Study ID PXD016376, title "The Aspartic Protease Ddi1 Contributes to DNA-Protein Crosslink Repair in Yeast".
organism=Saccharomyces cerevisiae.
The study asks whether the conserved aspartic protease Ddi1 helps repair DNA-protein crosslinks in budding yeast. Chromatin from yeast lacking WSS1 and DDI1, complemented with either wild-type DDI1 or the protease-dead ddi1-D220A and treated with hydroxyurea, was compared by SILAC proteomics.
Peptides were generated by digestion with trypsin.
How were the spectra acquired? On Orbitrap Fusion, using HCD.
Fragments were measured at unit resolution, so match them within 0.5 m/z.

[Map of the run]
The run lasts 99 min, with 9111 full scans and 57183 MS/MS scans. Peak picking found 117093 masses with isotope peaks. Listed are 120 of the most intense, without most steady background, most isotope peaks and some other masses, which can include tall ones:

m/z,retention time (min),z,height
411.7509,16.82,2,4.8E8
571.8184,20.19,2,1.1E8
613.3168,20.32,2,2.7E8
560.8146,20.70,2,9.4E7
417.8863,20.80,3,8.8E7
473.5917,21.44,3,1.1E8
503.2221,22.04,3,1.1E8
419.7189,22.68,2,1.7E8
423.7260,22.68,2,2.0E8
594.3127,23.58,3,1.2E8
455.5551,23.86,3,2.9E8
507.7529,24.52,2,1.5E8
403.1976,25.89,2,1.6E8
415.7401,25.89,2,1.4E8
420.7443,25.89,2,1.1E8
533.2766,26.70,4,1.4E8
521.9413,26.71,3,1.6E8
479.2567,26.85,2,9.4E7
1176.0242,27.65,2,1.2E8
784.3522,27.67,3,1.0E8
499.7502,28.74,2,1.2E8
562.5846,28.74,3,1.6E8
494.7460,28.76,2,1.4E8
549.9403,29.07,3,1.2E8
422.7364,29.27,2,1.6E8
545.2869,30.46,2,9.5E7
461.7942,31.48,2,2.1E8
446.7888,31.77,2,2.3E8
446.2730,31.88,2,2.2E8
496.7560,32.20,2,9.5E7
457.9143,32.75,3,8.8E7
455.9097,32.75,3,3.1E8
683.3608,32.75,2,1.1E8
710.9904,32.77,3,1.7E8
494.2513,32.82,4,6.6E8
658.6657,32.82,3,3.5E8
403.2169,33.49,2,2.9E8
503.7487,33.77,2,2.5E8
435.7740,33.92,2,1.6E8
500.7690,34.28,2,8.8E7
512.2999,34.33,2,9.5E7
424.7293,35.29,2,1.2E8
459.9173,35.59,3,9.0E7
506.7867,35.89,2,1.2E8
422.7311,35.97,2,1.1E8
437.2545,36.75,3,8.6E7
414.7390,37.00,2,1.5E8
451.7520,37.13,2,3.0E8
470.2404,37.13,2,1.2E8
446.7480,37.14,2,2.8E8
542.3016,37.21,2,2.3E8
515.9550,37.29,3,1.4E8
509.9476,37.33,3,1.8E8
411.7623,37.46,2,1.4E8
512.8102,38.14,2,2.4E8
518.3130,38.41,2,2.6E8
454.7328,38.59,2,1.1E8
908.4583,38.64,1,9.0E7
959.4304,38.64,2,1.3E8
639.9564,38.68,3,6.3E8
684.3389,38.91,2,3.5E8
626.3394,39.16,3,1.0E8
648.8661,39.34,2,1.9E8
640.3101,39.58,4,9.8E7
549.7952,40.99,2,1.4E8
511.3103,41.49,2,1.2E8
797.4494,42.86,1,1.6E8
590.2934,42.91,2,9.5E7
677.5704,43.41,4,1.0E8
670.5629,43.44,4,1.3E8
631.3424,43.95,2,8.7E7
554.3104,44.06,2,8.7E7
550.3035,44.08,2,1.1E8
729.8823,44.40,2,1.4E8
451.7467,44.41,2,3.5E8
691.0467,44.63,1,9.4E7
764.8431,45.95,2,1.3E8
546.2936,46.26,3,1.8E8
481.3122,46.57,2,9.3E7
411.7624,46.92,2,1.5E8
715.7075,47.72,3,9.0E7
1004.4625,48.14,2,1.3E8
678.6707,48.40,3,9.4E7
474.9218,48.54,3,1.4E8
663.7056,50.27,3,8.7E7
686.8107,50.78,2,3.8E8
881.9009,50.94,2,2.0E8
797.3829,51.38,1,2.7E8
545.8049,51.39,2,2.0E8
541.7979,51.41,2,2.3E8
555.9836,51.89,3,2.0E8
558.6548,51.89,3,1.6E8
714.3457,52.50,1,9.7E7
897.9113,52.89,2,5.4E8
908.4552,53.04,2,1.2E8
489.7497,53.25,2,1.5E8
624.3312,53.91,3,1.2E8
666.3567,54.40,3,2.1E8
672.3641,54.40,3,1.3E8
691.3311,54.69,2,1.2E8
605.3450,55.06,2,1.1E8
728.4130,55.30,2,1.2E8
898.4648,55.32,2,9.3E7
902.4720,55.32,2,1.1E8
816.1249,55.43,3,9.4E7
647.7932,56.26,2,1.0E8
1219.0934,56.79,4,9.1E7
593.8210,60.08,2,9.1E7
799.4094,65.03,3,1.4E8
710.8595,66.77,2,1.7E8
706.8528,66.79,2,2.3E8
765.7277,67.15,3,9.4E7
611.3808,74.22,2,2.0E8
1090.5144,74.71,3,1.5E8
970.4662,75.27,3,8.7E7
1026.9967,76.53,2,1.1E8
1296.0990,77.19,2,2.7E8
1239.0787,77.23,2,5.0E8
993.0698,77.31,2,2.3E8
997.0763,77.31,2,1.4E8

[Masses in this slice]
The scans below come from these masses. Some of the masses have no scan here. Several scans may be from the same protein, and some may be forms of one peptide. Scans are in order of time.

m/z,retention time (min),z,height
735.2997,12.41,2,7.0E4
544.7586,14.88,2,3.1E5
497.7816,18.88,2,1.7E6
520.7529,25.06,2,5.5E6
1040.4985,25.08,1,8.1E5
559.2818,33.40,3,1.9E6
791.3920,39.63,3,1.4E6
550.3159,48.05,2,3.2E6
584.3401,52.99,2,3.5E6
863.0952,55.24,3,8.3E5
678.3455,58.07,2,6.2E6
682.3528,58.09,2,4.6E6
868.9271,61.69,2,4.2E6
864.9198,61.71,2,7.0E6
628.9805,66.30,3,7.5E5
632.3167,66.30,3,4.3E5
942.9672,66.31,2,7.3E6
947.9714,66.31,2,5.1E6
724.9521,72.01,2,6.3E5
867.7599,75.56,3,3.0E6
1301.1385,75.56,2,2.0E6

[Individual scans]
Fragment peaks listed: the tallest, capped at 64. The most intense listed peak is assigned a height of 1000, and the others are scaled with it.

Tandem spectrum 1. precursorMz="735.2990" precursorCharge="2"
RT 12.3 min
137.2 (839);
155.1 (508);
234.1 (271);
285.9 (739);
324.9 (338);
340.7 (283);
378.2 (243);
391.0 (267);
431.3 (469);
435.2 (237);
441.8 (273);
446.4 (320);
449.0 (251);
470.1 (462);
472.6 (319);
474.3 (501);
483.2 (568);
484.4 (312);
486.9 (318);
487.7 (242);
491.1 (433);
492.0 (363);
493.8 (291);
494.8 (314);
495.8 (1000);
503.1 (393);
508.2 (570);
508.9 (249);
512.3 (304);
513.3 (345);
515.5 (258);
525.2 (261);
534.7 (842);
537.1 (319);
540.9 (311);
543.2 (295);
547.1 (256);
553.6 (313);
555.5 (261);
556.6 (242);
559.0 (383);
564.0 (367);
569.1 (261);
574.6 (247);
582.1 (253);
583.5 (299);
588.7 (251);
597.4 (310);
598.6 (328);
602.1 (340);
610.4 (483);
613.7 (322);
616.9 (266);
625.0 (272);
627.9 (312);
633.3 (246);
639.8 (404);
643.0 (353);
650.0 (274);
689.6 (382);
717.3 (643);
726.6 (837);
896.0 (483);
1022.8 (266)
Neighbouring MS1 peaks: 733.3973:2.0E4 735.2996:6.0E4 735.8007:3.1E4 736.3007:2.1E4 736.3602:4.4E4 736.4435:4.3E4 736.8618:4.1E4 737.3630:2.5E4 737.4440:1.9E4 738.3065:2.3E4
Candidate: none found

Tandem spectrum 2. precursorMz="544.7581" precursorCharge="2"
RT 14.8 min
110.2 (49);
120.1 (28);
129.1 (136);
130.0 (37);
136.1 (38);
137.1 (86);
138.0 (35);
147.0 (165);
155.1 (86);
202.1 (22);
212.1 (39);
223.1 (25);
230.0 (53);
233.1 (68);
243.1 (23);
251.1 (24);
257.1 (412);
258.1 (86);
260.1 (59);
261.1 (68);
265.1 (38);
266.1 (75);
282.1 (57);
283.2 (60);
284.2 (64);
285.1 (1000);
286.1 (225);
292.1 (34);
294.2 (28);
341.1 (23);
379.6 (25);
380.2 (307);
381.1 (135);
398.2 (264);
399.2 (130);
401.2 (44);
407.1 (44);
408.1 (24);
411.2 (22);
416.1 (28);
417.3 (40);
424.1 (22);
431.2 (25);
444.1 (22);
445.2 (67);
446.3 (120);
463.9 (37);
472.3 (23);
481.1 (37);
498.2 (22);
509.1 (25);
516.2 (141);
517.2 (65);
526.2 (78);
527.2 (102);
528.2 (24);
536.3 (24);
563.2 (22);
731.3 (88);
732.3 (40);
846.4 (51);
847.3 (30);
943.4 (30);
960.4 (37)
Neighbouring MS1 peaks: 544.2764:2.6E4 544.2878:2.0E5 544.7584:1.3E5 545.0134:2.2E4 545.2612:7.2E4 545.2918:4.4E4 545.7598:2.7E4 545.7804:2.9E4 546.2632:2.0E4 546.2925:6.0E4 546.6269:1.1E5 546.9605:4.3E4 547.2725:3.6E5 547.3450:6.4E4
Candidate: GANDGEVYQK[Label:13C(6)15N(2)]
Confidence: 99%
What each peak is:
110.2 (49) n/a;
120.1 (28) n/a;
129.1 (136) b(2);
130.0 (37) n/a;
136.1 (38) imm Y;
137.1 (86) y(1)-H2O;
138.0 (35) n/a;
147.0 (165) n/a;
155.1 (86) y(1);
202.1 (22) n/a;
212.1 (39) n/a;
223.1 (25) n/a;
230.0 (53) n/a;
233.1 (68) n/a;
243.1 (23) b(3);
251.1 (24) n/a;
257.1 (412) n/a;
258.1 (86) n/a;
260.1 (59) n/a;
261.1 (68) n/a;
265.1 (38) n/a;
266.1 (75) y(2)-NH3;
282.1 (57) n/a;
283.2 (60) y(2);
284.2 (64) n/a;
285.1 (1000) n/a;
286.1 (225) n/a;
292.1 (34) n/a;
294.2 (28) n/a;
341.1 (23) b(4)-NH3;
379.6 (25) n/a;
380.2 (307) n/a;
381.1 (135) n/a;
398.2 (264) b(5)-NH3;
399.2 (130) n/a;
401.2 (44) n/a;
407.1 (44) n/a;
408.1 (24) n/a;
411.2 (22) n/a;
416.1 (28) n/a;
417.3 (40) n/a;
424.1 (22) n/a;
431.2 (25) n/a;
444.1 (22) n/a;
445.2 (67) n/a;
446.3 (120) y(3);
463.9 (37) n/a;
472.3 (23) n/a;
481.1 (37) n/a;
498.2 (22) n/a;
509.1 (25) n/a;
516.2 (141) y(9) 2+ or a(6);
517.2 (65) n/a;
526.2 (78) b(6)-H2O;
527.2 (102) b(6)-NH3 or y(4)-H2O;
528.2 (24) n/a;
536.3 (24) n/a;
563.2 (22) n/a;
731.3 (88) y(6);
732.3 (40) y(6) iso1;
846.4 (51) y(7);
847.3 (30) y(7) iso1;
943.4 (30) y(8)-NH3;
960.4 (37) y(8)

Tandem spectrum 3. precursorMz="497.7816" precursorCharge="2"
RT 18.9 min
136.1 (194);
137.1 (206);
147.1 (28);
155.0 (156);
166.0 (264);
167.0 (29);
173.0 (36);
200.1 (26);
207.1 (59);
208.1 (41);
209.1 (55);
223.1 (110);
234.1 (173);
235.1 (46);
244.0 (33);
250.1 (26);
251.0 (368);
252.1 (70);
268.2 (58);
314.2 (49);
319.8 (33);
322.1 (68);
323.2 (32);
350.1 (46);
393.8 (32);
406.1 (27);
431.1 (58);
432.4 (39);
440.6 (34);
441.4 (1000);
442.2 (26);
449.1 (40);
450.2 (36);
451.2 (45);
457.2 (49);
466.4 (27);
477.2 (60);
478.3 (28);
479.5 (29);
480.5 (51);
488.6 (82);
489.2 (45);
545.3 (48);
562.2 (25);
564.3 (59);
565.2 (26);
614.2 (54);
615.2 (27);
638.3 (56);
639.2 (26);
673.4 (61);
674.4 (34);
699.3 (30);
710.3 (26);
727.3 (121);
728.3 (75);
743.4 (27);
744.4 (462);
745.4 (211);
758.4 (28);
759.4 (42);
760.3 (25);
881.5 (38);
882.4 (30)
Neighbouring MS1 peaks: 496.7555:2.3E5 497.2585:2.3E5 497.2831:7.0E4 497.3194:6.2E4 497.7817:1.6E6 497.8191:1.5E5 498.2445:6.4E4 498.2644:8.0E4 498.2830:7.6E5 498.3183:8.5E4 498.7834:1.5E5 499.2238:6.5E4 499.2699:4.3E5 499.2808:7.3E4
Candidate: IHAQNYLK[Label:13C(6)15N(2)]
Confidence: 99%
What each peak is:
136.1 (194) imm Y;
137.1 (206) y(1)-H2O;
147.1 (28) n/a;
155.0 (156) y(1);
166.0 (264) n/a;
167.0 (29) n/a;
173.0 (36) n/a;
200.1 (26) n/a;
207.1 (59) n/a;
208.1 (41) n/a;
209.1 (55) n/a;
223.1 (110) a(2);
234.1 (173) n/a;
235.1 (46) n/a;
244.0 (33) n/a;
250.1 (26) y(2)-H2O;
251.0 (368) b(2);
252.1 (70) n/a;
268.2 (58) y(2);
314.2 (49) n/a;
319.8 (33) n/a;
322.1 (68) b(3);
323.2 (32) n/a;
350.1 (46) n/a;
393.8 (32) n/a;
406.1 (27) n/a;
431.1 (58) n/a;
432.4 (39) n/a;
440.6 (34) n/a;
441.4 (1000) y(7) 2+;
442.2 (26) n/a;
449.1 (40) n/a;
450.2 (36) n/a;
451.2 (45) n/a;
457.2 (49) n/a;
466.4 (27) n/a;
477.2 (60) n/a;
478.3 (28) n/a;
479.5 (29) n/a;
480.5 (51) n/a;
488.6 (82) parent-H2O 2+;
489.2 (45) n/a;
545.3 (48) y(4);
562.2 (25) n/a;
564.3 (59) b(5);
565.2 (26) b(5) iso1;
614.2 (54) n/a;
615.2 (27) n/a;
638.3 (56) n/a;
639.2 (26) n/a;
673.4 (61) y(5);
674.4 (34) y(5) iso1;
699.3 (30) a(6);
710.3 (26) b(6)-NH3;
727.3 (121) b(6);
728.3 (75) n/a;
743.4 (27) n/a;
744.4 (462) y(6);
745.4 (211) y(6) iso1;
758.4 (28) n/a;
759.4 (42) n/a;
760.3 (25) n/a;
881.5 (38) y(7);
882.4 (30) n/a

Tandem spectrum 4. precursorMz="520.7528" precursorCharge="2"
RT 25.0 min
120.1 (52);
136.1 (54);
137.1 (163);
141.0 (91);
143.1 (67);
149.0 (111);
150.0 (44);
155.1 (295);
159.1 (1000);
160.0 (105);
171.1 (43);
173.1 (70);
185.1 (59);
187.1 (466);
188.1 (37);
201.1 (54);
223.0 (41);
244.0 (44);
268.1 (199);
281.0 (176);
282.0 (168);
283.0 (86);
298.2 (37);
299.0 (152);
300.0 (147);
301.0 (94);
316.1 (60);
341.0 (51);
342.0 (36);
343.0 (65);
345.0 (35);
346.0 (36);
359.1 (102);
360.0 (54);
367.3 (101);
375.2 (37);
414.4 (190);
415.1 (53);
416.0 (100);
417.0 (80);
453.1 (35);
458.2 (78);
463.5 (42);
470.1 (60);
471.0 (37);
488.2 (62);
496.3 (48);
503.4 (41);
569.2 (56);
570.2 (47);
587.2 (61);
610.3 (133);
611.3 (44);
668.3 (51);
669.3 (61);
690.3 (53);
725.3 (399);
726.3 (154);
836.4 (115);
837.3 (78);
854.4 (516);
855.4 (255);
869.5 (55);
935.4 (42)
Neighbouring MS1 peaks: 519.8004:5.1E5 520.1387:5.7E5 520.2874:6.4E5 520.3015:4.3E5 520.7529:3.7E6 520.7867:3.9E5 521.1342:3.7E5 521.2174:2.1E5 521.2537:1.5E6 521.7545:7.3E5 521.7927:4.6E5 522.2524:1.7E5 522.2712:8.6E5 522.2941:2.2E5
Candidate: DAEDNEVIK[Label:13C(6)15N(2)]
Confidence: 99%
What each peak is:
120.1 (52) n/a;
136.1 (54) n/a;
137.1 (163) y(1)-H2O;
141.0 (91) n/a;
143.1 (67) n/a;
149.0 (111) n/a;
150.0 (44) n/a;
155.1 (295) y(1);
159.1 (1000) a(2);
160.0 (105) n/a;
171.1 (43) n/a;
173.1 (70) n/a;
185.1 (59) n/a;
187.1 (466) b(2);
188.1 (37) n/a;
201.1 (54) n/a;
223.0 (41) n/a;
244.0 (44) n/a;
268.1 (199) y(2);
281.0 (176) n/a;
282.0 (168) n/a;
283.0 (86) n/a;
298.2 (37) b(3)-H2O;
299.0 (152) b(3)-NH3;
300.0 (147) n/a;
301.0 (94) n/a;
316.1 (60) b(3);
341.0 (51) n/a;
342.0 (36) n/a;
343.0 (65) n/a;
345.0 (35) n/a;
346.0 (36) n/a;
359.1 (102) n/a;
360.0 (54) n/a;
367.3 (101) y(3);
375.2 (37) n/a;
414.4 (190) n/a;
415.1 (53) n/a;
416.0 (100) n/a;
417.0 (80) n/a;
453.1 (35) n/a;
458.2 (78) n/a;
463.5 (42) n/a;
470.1 (60) n/a;
471.0 (37) n/a;
488.2 (62) n/a;
496.3 (48) y(4);
503.4 (41) n/a;
569.2 (56) n/a;
570.2 (47) n/a;
587.2 (61) n/a;
610.3 (133) y(5);
611.3 (44) y(5) iso1;
668.3 (51) n/a;
669.3 (61) n/a;
690.3 (53) n/a;
725.3 (399) y(6);
726.3 (154) y(6) iso1;
836.4 (115) y(7)-H2O;
837.3 (78) n/a;
854.4 (516) y(7);
855.4 (255) y(7) iso1;
869.5 (55) n/a;
935.4 (42) n/a

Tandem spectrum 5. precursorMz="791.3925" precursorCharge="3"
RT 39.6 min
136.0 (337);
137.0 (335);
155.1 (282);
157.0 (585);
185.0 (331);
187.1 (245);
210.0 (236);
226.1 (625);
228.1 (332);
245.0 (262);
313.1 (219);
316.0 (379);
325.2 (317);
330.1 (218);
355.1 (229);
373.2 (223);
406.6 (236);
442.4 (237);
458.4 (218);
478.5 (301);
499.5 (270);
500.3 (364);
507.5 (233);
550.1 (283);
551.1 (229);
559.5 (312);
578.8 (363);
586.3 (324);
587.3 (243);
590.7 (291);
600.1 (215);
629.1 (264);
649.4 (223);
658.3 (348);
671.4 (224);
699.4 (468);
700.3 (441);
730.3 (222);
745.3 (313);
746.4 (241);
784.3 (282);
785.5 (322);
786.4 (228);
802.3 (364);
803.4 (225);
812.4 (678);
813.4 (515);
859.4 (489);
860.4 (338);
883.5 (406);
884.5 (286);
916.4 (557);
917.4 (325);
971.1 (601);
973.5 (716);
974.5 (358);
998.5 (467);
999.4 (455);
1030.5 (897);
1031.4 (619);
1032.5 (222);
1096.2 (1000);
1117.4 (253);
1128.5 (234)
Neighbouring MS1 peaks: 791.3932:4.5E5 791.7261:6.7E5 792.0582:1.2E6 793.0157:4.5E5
Candidate: YR[Label:13C(6)15N(4)]QQLLADEAGSGGGGGSGFEVAK[Label:13C(6)15N(2)]
Confidence: 99%
What each peak is:
136.0 (337) imm Y;
137.0 (335) n/a;
155.1 (282) y(1);
157.0 (585) n/a;
185.0 (331) n/a;
187.1 (245) n/a;
210.0 (236) n/a;
226.1 (625) y(2);
228.1 (332) n/a;
245.0 (262) n/a;
313.1 (219) b(2)-NH3;
316.0 (379) n/a;
325.2 (317) y(3);
330.1 (218) b(2);
355.1 (229) n/a;
373.2 (223) y(7) 2+;
406.6 (236) n/a;
442.4 (237) b(7) 2+;
458.4 (218) n/a;
478.5 (301) n/a;
499.5 (270) n/a;
500.3 (364) n/a;
507.5 (233) n/a;
550.1 (283) n/a;
551.1 (229) n/a;
559.5 (312) y(13) 2+;
578.8 (363) n/a;
586.3 (324) b(4);
587.3 (243) n/a;
590.7 (291) n/a;
600.1 (215) b(10) 2+;
629.1 (264) n/a;
649.4 (223) n/a;
658.3 (348) y(6);
671.4 (224) a(5);
699.4 (468) b(5);
700.3 (441) n/a;
730.3 (222) n/a;
745.3 (313) y(17) 2+ or y(7);
746.4 (241) n/a;
784.3 (282) y(8)-H2O;
785.5 (322) parent-H2O 3+;
786.4 (228) n/a;
802.3 (364) y(8);
803.4 (225) y(8) iso1;
812.4 (678) b(6);
813.4 (515) n/a;
859.4 (489) y(9);
860.4 (338) y(9) iso1;
883.5 (406) b(7);
884.5 (286) b(7) iso1;
916.4 (557) y(10);
917.4 (325) y(10) iso1;
971.1 (601) n/a;
973.5 (716) y(11);
974.5 (358) y(11) iso1;
998.5 (467) b(8);
999.4 (455) n/a;
1030.5 (897) y(12);
1031.4 (619) y(12) iso1;
1032.5 (222) n/a;
1096.2 (1000) n/a;
1117.4 (253) y(13);
1128.5 (234) n/a

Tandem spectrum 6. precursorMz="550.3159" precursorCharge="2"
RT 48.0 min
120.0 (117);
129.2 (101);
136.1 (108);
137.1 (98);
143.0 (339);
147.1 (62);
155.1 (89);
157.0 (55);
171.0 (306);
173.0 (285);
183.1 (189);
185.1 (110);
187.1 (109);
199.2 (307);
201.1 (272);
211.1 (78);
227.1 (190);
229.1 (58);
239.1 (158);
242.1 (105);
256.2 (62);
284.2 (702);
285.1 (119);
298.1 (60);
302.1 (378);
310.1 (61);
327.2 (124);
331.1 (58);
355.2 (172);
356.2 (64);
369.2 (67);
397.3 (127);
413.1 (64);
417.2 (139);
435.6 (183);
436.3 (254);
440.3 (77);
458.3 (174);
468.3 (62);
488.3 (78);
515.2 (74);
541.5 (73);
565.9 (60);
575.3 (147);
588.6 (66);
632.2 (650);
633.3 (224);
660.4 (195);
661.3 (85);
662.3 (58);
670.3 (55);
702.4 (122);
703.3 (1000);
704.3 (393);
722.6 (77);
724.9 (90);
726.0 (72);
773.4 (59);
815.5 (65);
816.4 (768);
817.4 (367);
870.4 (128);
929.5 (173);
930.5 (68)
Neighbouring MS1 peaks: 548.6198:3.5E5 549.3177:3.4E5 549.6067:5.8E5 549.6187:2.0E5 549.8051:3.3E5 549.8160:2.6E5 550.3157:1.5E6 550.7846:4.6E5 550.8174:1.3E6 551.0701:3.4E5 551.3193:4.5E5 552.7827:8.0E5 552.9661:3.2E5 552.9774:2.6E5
Candidate: GLILAGSADFK[Label:13C(6)15N(2)]
Confidence: 99%
What each peak is:
120.0 (117) imm F;
129.2 (101) n/a;
136.1 (108) n/a;
137.1 (98) n/a;
143.0 (339) a(2);
147.1 (62) n/a;
155.1 (89) y(1);
157.0 (55) n/a;
171.0 (306) b(2);
173.0 (285) n/a;
183.1 (189) n/a;
185.1 (110) n/a;
187.1 (109) n/a;
199.2 (307) n/a;
201.1 (272) n/a;
211.1 (78) n/a;
227.1 (190) n/a;
229.1 (58) n/a;
239.1 (158) n/a;
242.1 (105) n/a;
256.2 (62) a(3);
284.2 (702) b(3);
285.1 (119) n/a;
298.1 (60) n/a;
302.1 (378) y(2);
310.1 (61) n/a;
327.2 (124) n/a;
331.1 (58) n/a;
355.2 (172) n/a;
356.2 (64) n/a;
369.2 (67) n/a;
397.3 (127) b(4);
413.1 (64) n/a;
417.2 (139) y(3);
435.6 (183) n/a;
436.3 (254) n/a;
440.3 (77) a(5);
458.3 (174) n/a;
468.3 (62) b(5);
488.3 (78) y(4);
515.2 (74) n/a;
541.5 (73) parent-H2O 2+;
565.9 (60) n/a;
575.3 (147) y(5);
588.6 (66) n/a;
632.2 (650) y(6);
633.3 (224) y(6) iso1;
660.4 (195) n/a;
661.3 (85) n/a;
662.3 (58) n/a;
670.3 (55) n/a;
702.4 (122) n/a;
703.3 (1000) y(7);
704.3 (393) y(7) iso1;
722.6 (77) n/a;
724.9 (90) n/a;
726.0 (72) n/a;
773.4 (59) n/a;
815.5 (65) n/a;
816.4 (768) y(8);
817.4 (367) y(8) iso1;
870.4 (128) n/a;
929.5 (173) y(9);
930.5 (68) y(9) iso1

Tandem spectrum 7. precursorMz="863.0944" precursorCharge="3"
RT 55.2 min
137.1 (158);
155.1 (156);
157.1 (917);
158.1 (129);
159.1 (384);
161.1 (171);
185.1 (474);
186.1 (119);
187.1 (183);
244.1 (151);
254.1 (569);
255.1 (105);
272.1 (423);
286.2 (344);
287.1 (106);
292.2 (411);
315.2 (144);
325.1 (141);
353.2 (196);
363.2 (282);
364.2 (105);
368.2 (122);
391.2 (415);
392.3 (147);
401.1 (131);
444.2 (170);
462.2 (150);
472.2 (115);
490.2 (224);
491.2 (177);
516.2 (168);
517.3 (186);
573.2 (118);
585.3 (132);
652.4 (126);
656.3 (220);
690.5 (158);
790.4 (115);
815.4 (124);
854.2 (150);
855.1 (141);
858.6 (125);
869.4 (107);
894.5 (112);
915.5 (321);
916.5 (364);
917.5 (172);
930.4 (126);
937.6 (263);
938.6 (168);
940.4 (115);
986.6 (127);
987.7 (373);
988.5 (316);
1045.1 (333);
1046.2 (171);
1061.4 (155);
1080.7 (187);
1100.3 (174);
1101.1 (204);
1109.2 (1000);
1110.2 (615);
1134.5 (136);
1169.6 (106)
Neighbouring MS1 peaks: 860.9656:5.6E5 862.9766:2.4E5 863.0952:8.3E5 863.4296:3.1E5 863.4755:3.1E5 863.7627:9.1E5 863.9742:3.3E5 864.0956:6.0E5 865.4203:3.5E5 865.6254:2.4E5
Candidate: AISVGANTSAAQTLLQMDYK[Label:13C(6)15N(2)]DDMK[Label:13C(6)15N(2)]
Confidence: 99%
What each peak is:
137.1 (158) y(1)-H2O;
155.1 (156) y(1);
157.1 (917) a(2);
158.1 (129) n/a;
159.1 (384) n/a;
161.1 (171) n/a;
185.1 (474) b(2);
186.1 (119) n/a;
187.1 (183) n/a;
244.1 (151) a(3);
254.1 (569) b(3)-H2O;
255.1 (105) n/a;
272.1 (423) b(3);
286.2 (344) y(2);
287.1 (106) n/a;
292.2 (411) n/a;
315.2 (144) n/a;
325.1 (141) n/a;
353.2 (196) b(4)-H2O;
363.2 (282) n/a;
364.2 (105) n/a;
368.2 (122) n/a;
391.2 (415) n/a;
392.3 (147) n/a;
401.1 (131) y(3);
444.2 (170) n/a;
462.2 (150) n/a;
472.2 (115) n/a;
490.2 (224) n/a;
491.2 (177) n/a;
516.2 (168) y(4);
517.3 (186) n/a;
573.2 (118) n/a;
585.3 (132) a(7);
652.4 (126) y(5);
656.3 (220) n/a;
690.5 (158) n/a;
790.4 (115) n/a;
815.4 (124) y(6);
854.2 (150) n/a;
855.1 (141) n/a;
858.6 (125) y(14) 2+;
869.4 (107) n/a;
894.5 (112) n/a;
915.5 (321) n/a;
916.5 (364) n/a;
917.5 (172) n/a;
930.4 (126) y(7);
937.6 (263) y(16) 2+;
938.6 (168) n/a;
940.4 (115) n/a;
986.6 (127) n/a;
987.7 (373) n/a;
988.5 (316) n/a;
1045.1 (333) y(18) 2+;
1046.2 (171) n/a;
1061.4 (155) y(8);
1080.7 (187) y(19) 2+;
1100.3 (174) n/a;
1101.1 (204) n/a;
1109.2 (1000) y(20) 2+;
1110.2 (615) n/a;
1134.5 (136) n/a;
1169.6 (106) n/a

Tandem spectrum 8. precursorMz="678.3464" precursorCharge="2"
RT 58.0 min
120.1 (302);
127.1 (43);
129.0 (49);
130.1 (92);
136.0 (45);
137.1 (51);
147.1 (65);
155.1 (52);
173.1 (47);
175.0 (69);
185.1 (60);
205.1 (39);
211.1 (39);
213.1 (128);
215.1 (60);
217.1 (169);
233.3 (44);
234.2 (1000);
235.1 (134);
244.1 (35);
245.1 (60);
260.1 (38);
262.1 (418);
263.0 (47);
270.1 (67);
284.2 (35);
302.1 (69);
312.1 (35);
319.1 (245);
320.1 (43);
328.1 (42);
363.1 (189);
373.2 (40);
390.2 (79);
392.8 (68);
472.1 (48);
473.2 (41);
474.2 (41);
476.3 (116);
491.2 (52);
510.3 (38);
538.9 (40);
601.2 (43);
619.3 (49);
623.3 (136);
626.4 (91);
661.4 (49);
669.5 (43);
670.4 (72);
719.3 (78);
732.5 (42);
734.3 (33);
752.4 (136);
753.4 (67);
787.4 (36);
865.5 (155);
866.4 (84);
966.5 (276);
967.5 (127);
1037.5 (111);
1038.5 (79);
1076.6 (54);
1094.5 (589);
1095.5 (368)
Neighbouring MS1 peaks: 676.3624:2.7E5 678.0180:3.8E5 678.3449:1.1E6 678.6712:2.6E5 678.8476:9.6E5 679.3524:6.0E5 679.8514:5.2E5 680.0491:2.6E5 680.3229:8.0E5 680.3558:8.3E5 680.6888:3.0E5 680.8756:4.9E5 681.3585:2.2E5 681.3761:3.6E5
Candidate: NFGATLEFITDK
Confidence: 99%
What each peak is:
120.1 (302) imm F;
127.1 (43) n/a;
129.0 (49) y(1)-H2O;
130.1 (92) y(1)-NH3;
136.0 (45) n/a;
137.1 (51) n/a;
147.1 (65) y(1);
155.1 (52) n/a;
173.1 (47) n/a;
175.0 (69) n/a;
185.1 (60) n/a;
205.1 (39) n/a;
211.1 (39) n/a;
213.1 (128) n/a;
215.1 (60) n/a;
217.1 (169) n/a;
233.3 (44) n/a;
234.2 (1000) a(2);
235.1 (134) n/a;
244.1 (35) n/a;
245.1 (60) n/a;
260.1 (38) n/a;
262.1 (418) y(2) or b(2);
263.0 (47) n/a;
270.1 (67) n/a;
284.2 (35) n/a;
302.1 (69) b(3)-NH3;
312.1 (35) n/a;
319.1 (245) b(3);
320.1 (43) n/a;
328.1 (42) n/a;
363.1 (189) y(3);
373.2 (40) b(4)-NH3;
390.2 (79) b(4);
392.8 (68) n/a;
472.1 (48) n/a;
473.2 (41) n/a;
474.2 (41) b(5)-NH3;
476.3 (116) y(4);
491.2 (52) b(5);
510.3 (38) n/a;
538.9 (40) n/a;
601.2 (43) n/a;
619.3 (49) n/a;
623.3 (136) y(5);
626.4 (91) n/a;
661.4 (49) n/a;
669.5 (43) n/a;
670.4 (72) n/a;
719.3 (78) n/a;
732.5 (42) n/a;
734.3 (33) y(6)-H2O;
752.4 (136) y(6);
753.4 (67) y(6) iso1;
787.4 (36) n/a;
865.5 (155) y(7);
866.4 (84) y(7) iso1;
966.5 (276) y(8);
967.5 (127) y(8) iso1;
1037.5 (111) y(9);
1038.5 (79) y(9) iso1;
1076.6 (54) n/a;
1094.5 (589) y(10);
1095.5 (368) y(10) iso1

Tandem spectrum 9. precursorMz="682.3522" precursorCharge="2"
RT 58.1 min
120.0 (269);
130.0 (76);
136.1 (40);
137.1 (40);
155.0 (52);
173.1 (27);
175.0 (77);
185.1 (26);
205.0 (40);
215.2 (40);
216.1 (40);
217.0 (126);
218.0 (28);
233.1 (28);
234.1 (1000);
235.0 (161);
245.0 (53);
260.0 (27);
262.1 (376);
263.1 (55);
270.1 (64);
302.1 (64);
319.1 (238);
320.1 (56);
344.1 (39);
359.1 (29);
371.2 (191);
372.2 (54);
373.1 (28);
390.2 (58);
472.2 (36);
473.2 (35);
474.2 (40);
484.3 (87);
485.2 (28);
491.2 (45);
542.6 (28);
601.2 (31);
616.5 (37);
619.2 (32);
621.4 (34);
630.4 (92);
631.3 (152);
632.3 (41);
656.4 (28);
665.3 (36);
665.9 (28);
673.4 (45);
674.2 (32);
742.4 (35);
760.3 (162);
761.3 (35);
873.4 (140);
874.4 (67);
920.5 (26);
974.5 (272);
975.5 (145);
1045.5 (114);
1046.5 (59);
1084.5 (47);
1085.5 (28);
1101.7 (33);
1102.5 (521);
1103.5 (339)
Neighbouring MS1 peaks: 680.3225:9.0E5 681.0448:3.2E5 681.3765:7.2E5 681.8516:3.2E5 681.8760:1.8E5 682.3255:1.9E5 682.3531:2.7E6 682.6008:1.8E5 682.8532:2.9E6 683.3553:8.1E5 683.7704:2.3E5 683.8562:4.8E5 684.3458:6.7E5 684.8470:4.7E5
Relative to scan 8, this peptide measures about 8.01 Da heavier. Shared peaks include scan 8's b(3), b(4) and b(5). Shifted by that mass: that scan's y(1) to 155.0, y(3) to 371.2, y(4) to 484.3, y(5) to 631.3, y(6) to 760.3.
Candidate: NFGATLEFITDK[Label:13C(6)15N(2)]
Confidence: 99%
What each peak is:
120.0 (269) imm F;
130.0 (76) n/a;
136.1 (40) n/a;
137.1 (40) n/a;
155.0 (52) y(1);
173.1 (27) n/a;
175.0 (77) n/a;
185.1 (26) n/a;
205.0 (40) n/a;
215.2 (40) n/a;
216.1 (40) n/a;
217.0 (126) n/a;
218.0 (28) n/a;
233.1 (28) n/a;
234.1 (1000) a(2);
235.0 (161) n/a;
245.0 (53) b(2)-NH3;
260.0 (27) n/a;
262.1 (376) b(2);
263.1 (55) n/a;
270.1 (64) y(2);
302.1 (64) b(3)-NH3;
319.1 (238) b(3);
320.1 (56) n/a;
344.1 (39) n/a;
359.1 (29) n/a;
371.2 (191) y(3);
372.2 (54) n/a;
373.1 (28) n/a;
390.2 (58) b(4);
472.2 (36) n/a;
473.2 (35) n/a;
474.2 (40) b(5)-NH3;
484.3 (87) y(4);
485.2 (28) y(4) iso1;
491.2 (45) b(5);
542.6 (28) n/a;
601.2 (31) n/a;
616.5 (37) n/a;
619.2 (32) n/a;
621.4 (34) n/a;
630.4 (92) n/a;
631.3 (152) y(5);
632.3 (41) y(5) iso1;
656.4 (28) n/a;
665.3 (36) n/a;
665.9 (28) n/a;
673.4 (45) parent-H2O 2+;
674.2 (32) n/a;
742.4 (35) y(6)-H2O;
760.3 (162) y(6);
761.3 (35) y(6) iso1;
873.4 (140) y(7);
874.4 (67) y(7) iso1;
920.5 (26) n/a;
974.5 (272) y(8);
975.5 (145) n/a;
1045.5 (114) y(9);
1046.5 (59) y(9) iso1;
1084.5 (47) y(10)-H2O;
1085.5 (28) n/a;
1101.7 (33) n/a;
1102.5 (521) y(10);
1103.5 (339) y(10) iso1

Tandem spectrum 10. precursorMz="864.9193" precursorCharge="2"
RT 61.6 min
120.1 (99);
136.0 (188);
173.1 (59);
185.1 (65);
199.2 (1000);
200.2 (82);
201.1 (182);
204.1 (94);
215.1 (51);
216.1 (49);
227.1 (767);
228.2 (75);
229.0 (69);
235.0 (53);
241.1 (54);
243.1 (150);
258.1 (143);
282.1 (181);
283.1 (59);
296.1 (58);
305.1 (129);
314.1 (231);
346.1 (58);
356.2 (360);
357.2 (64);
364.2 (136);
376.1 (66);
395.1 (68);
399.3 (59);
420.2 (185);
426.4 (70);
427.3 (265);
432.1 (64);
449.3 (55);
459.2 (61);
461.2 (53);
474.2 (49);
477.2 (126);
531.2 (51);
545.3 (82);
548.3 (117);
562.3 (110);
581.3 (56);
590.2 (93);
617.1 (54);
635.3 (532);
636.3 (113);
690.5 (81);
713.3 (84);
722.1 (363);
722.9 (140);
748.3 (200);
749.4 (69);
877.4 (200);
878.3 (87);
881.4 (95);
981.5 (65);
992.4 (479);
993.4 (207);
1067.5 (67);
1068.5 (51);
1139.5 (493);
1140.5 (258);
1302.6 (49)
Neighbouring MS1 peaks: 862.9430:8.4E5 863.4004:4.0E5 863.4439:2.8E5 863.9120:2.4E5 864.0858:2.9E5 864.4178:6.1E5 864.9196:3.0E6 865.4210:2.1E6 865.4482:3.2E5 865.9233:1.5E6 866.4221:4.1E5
Candidate: LLEAYFDEISQDTGK
Confidence: 99%
What each peak is:
120.1 (99) imm F;
136.0 (188) imm Y;
173.1 (59) n/a;
185.1 (65) n/a;
199.2 (1000) a(2);
200.2 (82) n/a;
201.1 (182) n/a;
204.1 (94) y(2);
215.1 (51) n/a;
216.1 (49) n/a;
227.1 (767) b(2);
228.2 (75) n/a;
229.0 (69) n/a;
235.0 (53) n/a;
241.1 (54) n/a;
243.1 (150) n/a;
258.1 (143) n/a;
282.1 (181) n/a;
283.1 (59) n/a;
296.1 (58) n/a;
305.1 (129) y(3);
314.1 (231) n/a;
346.1 (58) n/a;
356.2 (360) b(3);
357.2 (64) b(3) iso1;
364.2 (136) n/a;
376.1 (66) n/a;
395.1 (68) n/a;
399.3 (59) a(4);
420.2 (185) y(4);
426.4 (70) n/a;
427.3 (265) b(4);
432.1 (64) n/a;
449.3 (55) n/a;
459.2 (61) n/a;
461.2 (53) n/a;
474.2 (49) n/a;
477.2 (126) n/a;
531.2 (51) y(5)-NH3;
545.3 (82) n/a;
548.3 (117) y(5);
562.3 (110) a(5);
581.3 (56) n/a;
590.2 (93) b(5);
617.1 (54) n/a;
635.3 (532) y(6);
636.3 (113) y(6) iso1;
690.5 (81) n/a;
713.3 (84) n/a;
722.1 (363) n/a;
722.9 (140) n/a;
748.3 (200) y(7);
749.4 (69) y(7) iso1;
877.4 (200) y(8);
878.3 (87) y(8) iso1;
881.4 (95) n/a;
981.5 (65) b(8);
992.4 (479) y(9);
993.4 (207) y(9) iso1;
1067.5 (67) n/a;
1068.5 (51) n/a;
1139.5 (493) y(10);
1140.5 (258) y(10) iso1;
1302.6 (49) y(11)

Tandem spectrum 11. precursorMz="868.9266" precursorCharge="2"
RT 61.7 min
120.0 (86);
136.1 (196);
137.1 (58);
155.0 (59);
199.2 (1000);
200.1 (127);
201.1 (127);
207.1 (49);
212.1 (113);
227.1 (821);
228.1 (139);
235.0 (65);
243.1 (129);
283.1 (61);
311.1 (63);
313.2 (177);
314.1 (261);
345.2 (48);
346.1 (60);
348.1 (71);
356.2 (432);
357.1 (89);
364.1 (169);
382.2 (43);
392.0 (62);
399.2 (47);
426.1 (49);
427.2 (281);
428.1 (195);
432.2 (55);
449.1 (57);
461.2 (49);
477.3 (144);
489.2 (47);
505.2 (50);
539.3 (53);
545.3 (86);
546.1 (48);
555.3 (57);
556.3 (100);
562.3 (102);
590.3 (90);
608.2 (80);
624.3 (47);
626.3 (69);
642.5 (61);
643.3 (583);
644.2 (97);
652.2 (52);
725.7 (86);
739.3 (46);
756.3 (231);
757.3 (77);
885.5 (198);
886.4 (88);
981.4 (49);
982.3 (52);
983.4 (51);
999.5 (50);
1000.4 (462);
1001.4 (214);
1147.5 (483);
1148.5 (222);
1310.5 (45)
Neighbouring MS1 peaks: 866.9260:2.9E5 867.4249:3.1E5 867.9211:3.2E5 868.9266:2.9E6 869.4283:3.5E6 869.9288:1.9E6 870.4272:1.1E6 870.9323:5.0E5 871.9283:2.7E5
Compared with scan 10, the neutral mass is about 8.01 Da heavier. Shared peaks include that scan's b(2), b(3), b(4), b(5) and b(8). Moved by the same mass: that scan's y(2) to 212.1, y(3) to 313.2, y(5) to 556.3, y(6) to 643.3, y(7) to 756.3.
Candidate: LLEAYFDEISQDTGK[Label:13C(6)15N(2)]
Confidence: 99%
What each peak is:
120.0 (86) imm F;
136.1 (196) imm Y;
137.1 (58) n/a;
155.0 (59) y(1);
199.2 (1000) a(2);
200.1 (127) n/a;
201.1 (127) n/a;
207.1 (49) n/a;
212.1 (113) y(2);
227.1 (821) b(2);
228.1 (139) n/a;
235.0 (65) n/a;
243.1 (129) n/a;
283.1 (61) n/a;
311.1 (63) n/a;
313.2 (177) y(3);
314.1 (261) n/a;
345.2 (48) n/a;
346.1 (60) n/a;
348.1 (71) n/a;
356.2 (432) b(3);
357.1 (89) b(3) iso1;
364.1 (169) n/a;
382.2 (43) n/a;
392.0 (62) n/a;
399.2 (47) a(4);
426.1 (49) n/a;
427.2 (281) b(4);
428.1 (195) n/a;
432.2 (55) n/a;
449.1 (57) n/a;
461.2 (49) n/a;
477.3 (144) n/a;
489.2 (47) n/a;
505.2 (50) n/a;
539.3 (53) y(5)-NH3;
545.3 (86) n/a;
546.1 (48) n/a;
555.3 (57) n/a;
556.3 (100) y(5);
562.3 (102) a(5);
590.3 (90) b(5);
608.2 (80) n/a;
624.3 (47) n/a;
626.3 (69) y(6)-NH3;
642.5 (61) n/a;
643.3 (583) y(6);
644.2 (97) y(6) iso1;
652.2 (52) n/a;
725.7 (86) n/a;
739.3 (46) y(7)-NH3;
756.3 (231) y(7);
757.3 (77) y(7) iso1;
885.5 (198) y(8);
886.4 (88) y(8) iso1;
981.4 (49) b(8);
982.3 (52) y(9)-H2O;
983.4 (51) n/a;
999.5 (50) n/a;
1000.4 (462) y(9);
1001.4 (214) y(9) iso1;
1147.5 (483) y(10);
1148.5 (222) y(10) iso1;
1310.5 (45) y(11)

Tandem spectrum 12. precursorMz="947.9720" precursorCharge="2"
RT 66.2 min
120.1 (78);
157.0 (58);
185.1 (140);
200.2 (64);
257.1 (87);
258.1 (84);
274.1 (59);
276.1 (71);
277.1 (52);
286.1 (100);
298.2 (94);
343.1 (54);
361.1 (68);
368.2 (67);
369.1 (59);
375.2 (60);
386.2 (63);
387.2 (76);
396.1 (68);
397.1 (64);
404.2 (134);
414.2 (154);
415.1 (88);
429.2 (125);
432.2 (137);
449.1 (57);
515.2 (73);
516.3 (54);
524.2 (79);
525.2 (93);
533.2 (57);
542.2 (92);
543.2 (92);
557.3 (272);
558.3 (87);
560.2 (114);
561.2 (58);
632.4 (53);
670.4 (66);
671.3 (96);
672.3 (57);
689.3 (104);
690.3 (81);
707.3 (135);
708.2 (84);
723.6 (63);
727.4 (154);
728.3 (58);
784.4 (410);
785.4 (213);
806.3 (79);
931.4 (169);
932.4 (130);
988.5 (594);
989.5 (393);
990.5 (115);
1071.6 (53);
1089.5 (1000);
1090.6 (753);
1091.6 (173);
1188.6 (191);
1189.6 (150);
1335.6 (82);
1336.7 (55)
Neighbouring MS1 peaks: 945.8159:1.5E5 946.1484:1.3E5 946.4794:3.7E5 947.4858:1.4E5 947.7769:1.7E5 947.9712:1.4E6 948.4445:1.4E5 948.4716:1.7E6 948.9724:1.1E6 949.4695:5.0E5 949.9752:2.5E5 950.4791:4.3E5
Candidate: SSEGAQFVTGFGGIGAMLR[Label:13C(6)15N(4)]
Confidence: 99%
What each peak is:
120.1 (78) imm F;
157.0 (58) b(2)-H2O;
185.1 (140) y(1);
200.2 (64) n/a;
257.1 (87) n/a;
258.1 (84) n/a;
274.1 (59) n/a;
276.1 (71) a(3);
277.1 (52) n/a;
286.1 (100) b(3)-H2O;
298.2 (94) y(2);
343.1 (54) b(4)-H2O;
361.1 (68) b(4);
368.2 (67) n/a;
369.1 (59) n/a;
375.2 (60) n/a;
386.2 (63) n/a;
387.2 (76) n/a;
396.1 (68) n/a;
397.1 (64) n/a;
404.2 (134) a(5);
414.2 (154) b(5)-H2O;
415.1 (88) n/a;
429.2 (125) y(3);
432.2 (137) b(5);
449.1 (57) n/a;
515.2 (73) n/a;
516.3 (54) n/a;
524.2 (79) n/a;
525.2 (93) n/a;
533.2 (57) n/a;
542.2 (92) b(6)-H2O;
543.2 (92) b(6)-NH3;
557.3 (272) y(5);
558.3 (87) y(5) iso1;
560.2 (114) b(6);
561.2 (58) n/a;
632.4 (53) n/a;
670.4 (66) y(6);
671.3 (96) n/a;
672.3 (57) n/a;
689.3 (104) b(7)-H2O;
690.3 (81) n/a;
707.3 (135) b(7);
708.2 (84) n/a;
723.6 (63) y(14)-H2O 2+;
727.4 (154) y(7);
728.3 (58) y(7) iso1;
784.4 (410) y(8);
785.4 (213) y(8) iso1;
806.3 (79) b(8);
931.4 (169) y(9);
932.4 (130) n/a;
988.5 (594) y(10);
989.5 (393) y(10) iso1;
990.5 (115) n/a;
1071.6 (53) y(11)-H2O;
1089.5 (1000) y(11);
1090.6 (753) y(11) iso1;
1091.6 (173) n/a;
1188.6 (191) y(12);
1189.6 (150) y(12) iso1;
1335.6 (82) y(13);
1336.7 (55) y(13) iso1

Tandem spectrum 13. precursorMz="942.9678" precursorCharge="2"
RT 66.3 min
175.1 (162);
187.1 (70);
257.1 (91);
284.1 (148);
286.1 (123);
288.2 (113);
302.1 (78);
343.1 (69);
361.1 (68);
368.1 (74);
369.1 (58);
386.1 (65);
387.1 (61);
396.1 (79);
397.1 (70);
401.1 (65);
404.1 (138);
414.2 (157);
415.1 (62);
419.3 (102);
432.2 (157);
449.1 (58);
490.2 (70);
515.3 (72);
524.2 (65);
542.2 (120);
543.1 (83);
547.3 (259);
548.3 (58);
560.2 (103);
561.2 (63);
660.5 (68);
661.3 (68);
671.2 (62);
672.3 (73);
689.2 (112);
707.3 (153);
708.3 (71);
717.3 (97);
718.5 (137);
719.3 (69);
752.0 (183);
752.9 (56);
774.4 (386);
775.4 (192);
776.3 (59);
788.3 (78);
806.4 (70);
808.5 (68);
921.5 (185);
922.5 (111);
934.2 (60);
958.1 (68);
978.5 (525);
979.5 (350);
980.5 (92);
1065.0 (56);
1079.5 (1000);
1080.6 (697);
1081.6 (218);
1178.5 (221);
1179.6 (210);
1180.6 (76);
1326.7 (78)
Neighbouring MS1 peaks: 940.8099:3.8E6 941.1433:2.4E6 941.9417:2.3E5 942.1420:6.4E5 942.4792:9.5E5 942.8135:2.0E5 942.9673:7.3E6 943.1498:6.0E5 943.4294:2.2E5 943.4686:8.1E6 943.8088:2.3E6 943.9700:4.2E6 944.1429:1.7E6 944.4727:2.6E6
Relative to scan 12, the neutral mass is about 10.01 Da lighter. The peaks in common include that scan's b(4), b(5), b(6), b(7) and b(8). Moved by the same mass: that scan's y(2) to 288.2, y(3) to 419.3, y(5) to 547.3, y(6) to 660.5, y(7) to 717.3.
Candidate: SSEGAQFVTGFGGIGAMLR
Confidence: 99%
What each peak is:
175.1 (162) b(2) or y(1);
187.1 (70) n/a;
257.1 (91) n/a;
284.1 (148) n/a;
286.1 (123) b(3)-H2O;
288.2 (113) y(2);
302.1 (78) n/a;
343.1 (69) b(4)-H2O;
361.1 (68) b(4);
368.1 (74) n/a;
369.1 (58) n/a;
386.1 (65) n/a;
387.1 (61) n/a;
396.1 (79) n/a;
397.1 (70) n/a;
401.1 (65) y(3)-H2O;
404.1 (138) a(5);
414.2 (157) b(5)-H2O;
415.1 (62) n/a;
419.3 (102) y(3);
432.2 (157) b(5);
449.1 (58) n/a;
490.2 (70) y(4);
515.3 (72) n/a;
524.2 (65) n/a;
542.2 (120) b(6)-H2O;
543.1 (83) n/a;
547.3 (259) y(5);
548.3 (58) y(5) iso1;
560.2 (103) b(6);
561.2 (63) n/a;
660.5 (68) y(6);
661.3 (68) n/a;
671.2 (62) n/a;
672.3 (73) n/a;
689.2 (112) b(7)-H2O;
707.3 (153) b(7);
708.3 (71) b(7) iso1;
717.3 (97) y(7);
718.5 (137) y(14)-H2O 2+;
719.3 (69) n/a;
752.0 (183) n/a;
752.9 (56) n/a;
774.4 (386) y(8);
775.4 (192) y(8) iso1;
776.3 (59) n/a;
788.3 (78) b(8)-H2O;
806.4 (70) b(8);
808.5 (68) n/a;
921.5 (185) y(9);
922.5 (111) y(9) iso1;
934.2 (60) parent-H2O 2+;
958.1 (68) n/a;
978.5 (525) y(10);
979.5 (350) y(10) iso1;
980.5 (92) n/a;
1065.0 (56) n/a;
1079.5 (1000) y(11);
1080.6 (697) y(11) iso1;
1081.6 (218) n/a;
1178.5 (221) y(12);
1179.6 (210) n/a;
1180.6 (76) n/a;
1326.7 (78) n/a

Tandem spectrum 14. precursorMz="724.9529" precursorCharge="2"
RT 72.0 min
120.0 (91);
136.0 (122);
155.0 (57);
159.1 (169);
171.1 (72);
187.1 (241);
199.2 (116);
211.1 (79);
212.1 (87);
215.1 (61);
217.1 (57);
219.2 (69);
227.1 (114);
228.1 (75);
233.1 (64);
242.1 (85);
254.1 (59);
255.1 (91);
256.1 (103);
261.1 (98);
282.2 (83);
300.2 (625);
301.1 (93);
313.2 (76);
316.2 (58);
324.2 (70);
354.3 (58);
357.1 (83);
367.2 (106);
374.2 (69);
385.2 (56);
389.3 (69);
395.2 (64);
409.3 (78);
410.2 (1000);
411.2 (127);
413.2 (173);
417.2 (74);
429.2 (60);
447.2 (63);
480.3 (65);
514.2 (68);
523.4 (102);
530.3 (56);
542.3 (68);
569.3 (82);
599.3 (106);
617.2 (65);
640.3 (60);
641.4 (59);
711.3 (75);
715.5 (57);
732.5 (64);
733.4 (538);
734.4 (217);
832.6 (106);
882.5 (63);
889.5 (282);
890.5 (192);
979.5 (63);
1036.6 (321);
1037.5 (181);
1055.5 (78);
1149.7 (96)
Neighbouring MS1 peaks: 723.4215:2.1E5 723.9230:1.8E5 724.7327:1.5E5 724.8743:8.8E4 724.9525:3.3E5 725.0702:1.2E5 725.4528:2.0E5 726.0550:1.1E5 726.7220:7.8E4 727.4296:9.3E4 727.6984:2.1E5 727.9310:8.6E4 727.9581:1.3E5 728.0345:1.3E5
Candidate: SVILFGVPLIPGTK[Label:13C(6)15N(2)]
Confidence: 99%
What each peak is:
120.0 (91) imm F;
136.0 (122) n/a;
155.0 (57) y(1);
159.1 (169) a(2);
171.1 (72) n/a;
187.1 (241) b(2);
199.2 (116) n/a;
211.1 (79) n/a;
212.1 (87) n/a;
215.1 (61) n/a;
217.1 (57) n/a;
219.2 (69) n/a;
227.1 (114) n/a;
228.1 (75) n/a;
233.1 (64) n/a;
242.1 (85) n/a;
254.1 (59) n/a;
255.1 (91) n/a;
256.1 (103) y(2);
261.1 (98) n/a;
282.2 (83) b(3)-H2O;
300.2 (625) b(3);
301.1 (93) n/a;
313.2 (76) y(3);
316.2 (58) n/a;
324.2 (70) n/a;
354.3 (58) n/a;
357.1 (83) n/a;
367.2 (106) y(7) 2+;
374.2 (69) n/a;
385.2 (56) a(4);
389.3 (69) n/a;
395.2 (64) b(4)-H2O;
409.3 (78) n/a;
410.2 (1000) y(4);
411.2 (127) y(4) iso1;
413.2 (173) b(4);
417.2 (74) n/a;
429.2 (60) n/a;
447.2 (63) n/a;
480.3 (65) n/a;
514.2 (68) n/a;
523.4 (102) y(5);
530.3 (56) n/a;
542.3 (68) b(5)-H2O;
569.3 (82) n/a;
599.3 (106) b(6)-H2O;
617.2 (65) b(6);
640.3 (60) n/a;
641.4 (59) n/a;
711.3 (75) n/a;
715.5 (57) y(7)-H2O;
732.5 (64) n/a;
733.4 (538) y(7);
734.4 (217) y(7) iso1;
832.6 (106) y(8);
882.5 (63) n/a;
889.5 (282) y(9);
890.5 (192) y(9) iso1;
979.5 (63) n/a;
1036.6 (321) y(10);
1037.5 (181) y(10) iso1;
1055.5 (78) n/a;
1149.7 (96) y(11)

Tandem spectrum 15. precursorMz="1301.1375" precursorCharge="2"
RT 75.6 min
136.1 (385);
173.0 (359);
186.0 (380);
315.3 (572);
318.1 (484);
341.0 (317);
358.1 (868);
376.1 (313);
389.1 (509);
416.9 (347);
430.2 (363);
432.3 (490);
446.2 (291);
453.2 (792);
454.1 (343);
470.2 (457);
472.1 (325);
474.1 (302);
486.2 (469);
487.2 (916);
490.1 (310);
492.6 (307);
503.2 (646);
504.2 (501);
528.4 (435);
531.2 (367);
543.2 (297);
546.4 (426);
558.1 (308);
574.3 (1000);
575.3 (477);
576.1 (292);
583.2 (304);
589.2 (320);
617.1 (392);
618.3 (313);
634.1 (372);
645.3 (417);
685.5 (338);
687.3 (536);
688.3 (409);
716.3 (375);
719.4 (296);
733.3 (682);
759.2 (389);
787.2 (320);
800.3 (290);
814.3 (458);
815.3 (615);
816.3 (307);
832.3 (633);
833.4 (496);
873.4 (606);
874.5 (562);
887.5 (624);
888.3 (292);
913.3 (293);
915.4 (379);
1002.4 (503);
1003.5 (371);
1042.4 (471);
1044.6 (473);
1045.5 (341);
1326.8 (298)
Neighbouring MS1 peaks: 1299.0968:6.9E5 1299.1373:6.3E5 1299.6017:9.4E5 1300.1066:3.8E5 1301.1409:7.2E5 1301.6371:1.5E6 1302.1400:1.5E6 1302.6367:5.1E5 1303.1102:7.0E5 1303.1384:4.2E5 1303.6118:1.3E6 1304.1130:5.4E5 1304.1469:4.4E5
Candidate: ATGQEMDVVSEEPLIEWLAANYK[Label:13C(6)15N(2)]
Confidence: 99%
What each peak is:
136.1 (385) imm Y;
173.0 (359) b(2);
186.0 (380) n/a;
315.3 (572) n/a;
318.1 (484) y(2);
341.0 (317) n/a;
358.1 (868) b(4);
376.1 (313) n/a;
389.1 (509) n/a;
416.9 (347) n/a;
430.2 (363) n/a;
432.3 (490) y(3);
446.2 (291) n/a;
453.2 (792) n/a;
454.1 (343) n/a;
470.2 (457) n/a;
472.1 (325) n/a;
474.1 (302) n/a;
486.2 (469) n/a;
487.2 (916) b(5);
490.1 (310) n/a;
492.6 (307) n/a;
503.2 (646) y(4);
504.2 (501) n/a;
528.4 (435) n/a;
531.2 (367) n/a;
543.2 (297) n/a;
546.4 (426) n/a;
558.1 (308) n/a;
574.3 (1000) y(5);
575.3 (477) y(5) iso1;
576.1 (292) n/a;
583.2 (304) n/a;
589.2 (320) n/a;
617.1 (392) n/a;
618.3 (313) n/a;
634.1 (372) n/a;
645.3 (417) n/a;
685.5 (338) n/a;
687.3 (536) y(6);
688.3 (409) n/a;
716.3 (375) n/a;
719.4 (296) n/a;
733.3 (682) b(7);
759.2 (389) n/a;
787.2 (320) n/a;
800.3 (290) n/a;
814.3 (458) b(8)-H2O;
815.3 (615) b(8)-NH3;
816.3 (307) b(8)-NH3 iso1;
832.3 (633) b(8);
833.4 (496) n/a;
873.4 (606) y(7);
874.5 (562) n/a;
887.5 (624) n/a;
888.3 (292) n/a;
913.3 (293) b(9)-H2O;
915.4 (379) n/a;
1002.4 (503) y(8);
1003.5 (371) y(8) iso1;
1042.4 (471) n/a;
1044.6 (473) n/a;
1045.5 (341) n/a;
1326.8 (298) n/a

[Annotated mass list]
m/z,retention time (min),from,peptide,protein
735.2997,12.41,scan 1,unknown,-
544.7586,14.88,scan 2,GANDGEVYQK[Label:13C(6)15N(2)],PRE9
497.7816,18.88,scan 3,IHAQNYLK[Label:13C(6)15N(2)],PRE9
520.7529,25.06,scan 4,DAEDNEVIK[Label:13C(6)15N(2)],SUP45
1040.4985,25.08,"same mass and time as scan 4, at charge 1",DAEDNEVIK[Label:13C(6)15N(2)],SUP45
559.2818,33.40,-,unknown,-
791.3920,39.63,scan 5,YR[Label:13C(6)15N(4)]QQLLADEAGSGGGGGSGFEVAK[Label:13C(6)15N(2)],RBG2
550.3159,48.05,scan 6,GLILAGSADFK[Label:13C(6)15N(2)],SUP45
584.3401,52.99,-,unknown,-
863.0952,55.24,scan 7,AISVGANTSAAQTLLQMDYK[Label:13C(6)15N(2)]DDMK[Label:13C(6)15N(2)],PRE9
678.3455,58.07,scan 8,NFGATLEFITDK,SUP45
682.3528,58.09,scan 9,NFGATLEFITDK[Label:13C(6)15N(2)],SUP45
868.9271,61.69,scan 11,LLEAYFDEISQDTGK[Label:13C(6)15N(2)],SUP45
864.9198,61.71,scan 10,LLEAYFDEISQDTGK,SUP45
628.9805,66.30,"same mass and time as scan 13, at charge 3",SSEGAQFVTGFGGIGAMLR,SUP45
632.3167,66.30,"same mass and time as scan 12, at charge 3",SSEGAQFVTGFGGIGAMLR[Label:13C(6)15N(4)],SUP45
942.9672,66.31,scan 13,SSEGAQFVTGFGGIGAMLR,SUP45
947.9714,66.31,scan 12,SSEGAQFVTGFGGIGAMLR[Label:13C(6)15N(4)],SUP45
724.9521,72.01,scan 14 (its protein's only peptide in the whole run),SVILFGVPLIPGTK[Label:13C(6)15N(2)],HEM2 (rests on one peptide)
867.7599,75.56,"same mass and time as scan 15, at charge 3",ATGQEMDVVSEEPLIEWLAANYK[Label:13C(6)15N(2)],SUP45
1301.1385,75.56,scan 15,ATGQEMDVVSEEPLIEWLAANYK[Label:13C(6)15N(2)],SUP45

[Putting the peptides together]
- Scans 2, 3 and 7: 3 peptides of Proteasome subunit alpha type-3 (PRE9, P23638). These scans cover residues 93-100, 162-185 and 219-228 of its 258 residues.
- Scans 4, 6, 8, 9, 10, 11, 12, 13 and 15: 6 peptides of Eukaryotic peptide chain release factor subunit 1 (SUP45, P12385). These scans cover residues 220-230, 283-297, 332-340 and 356-409 of its 437 residues.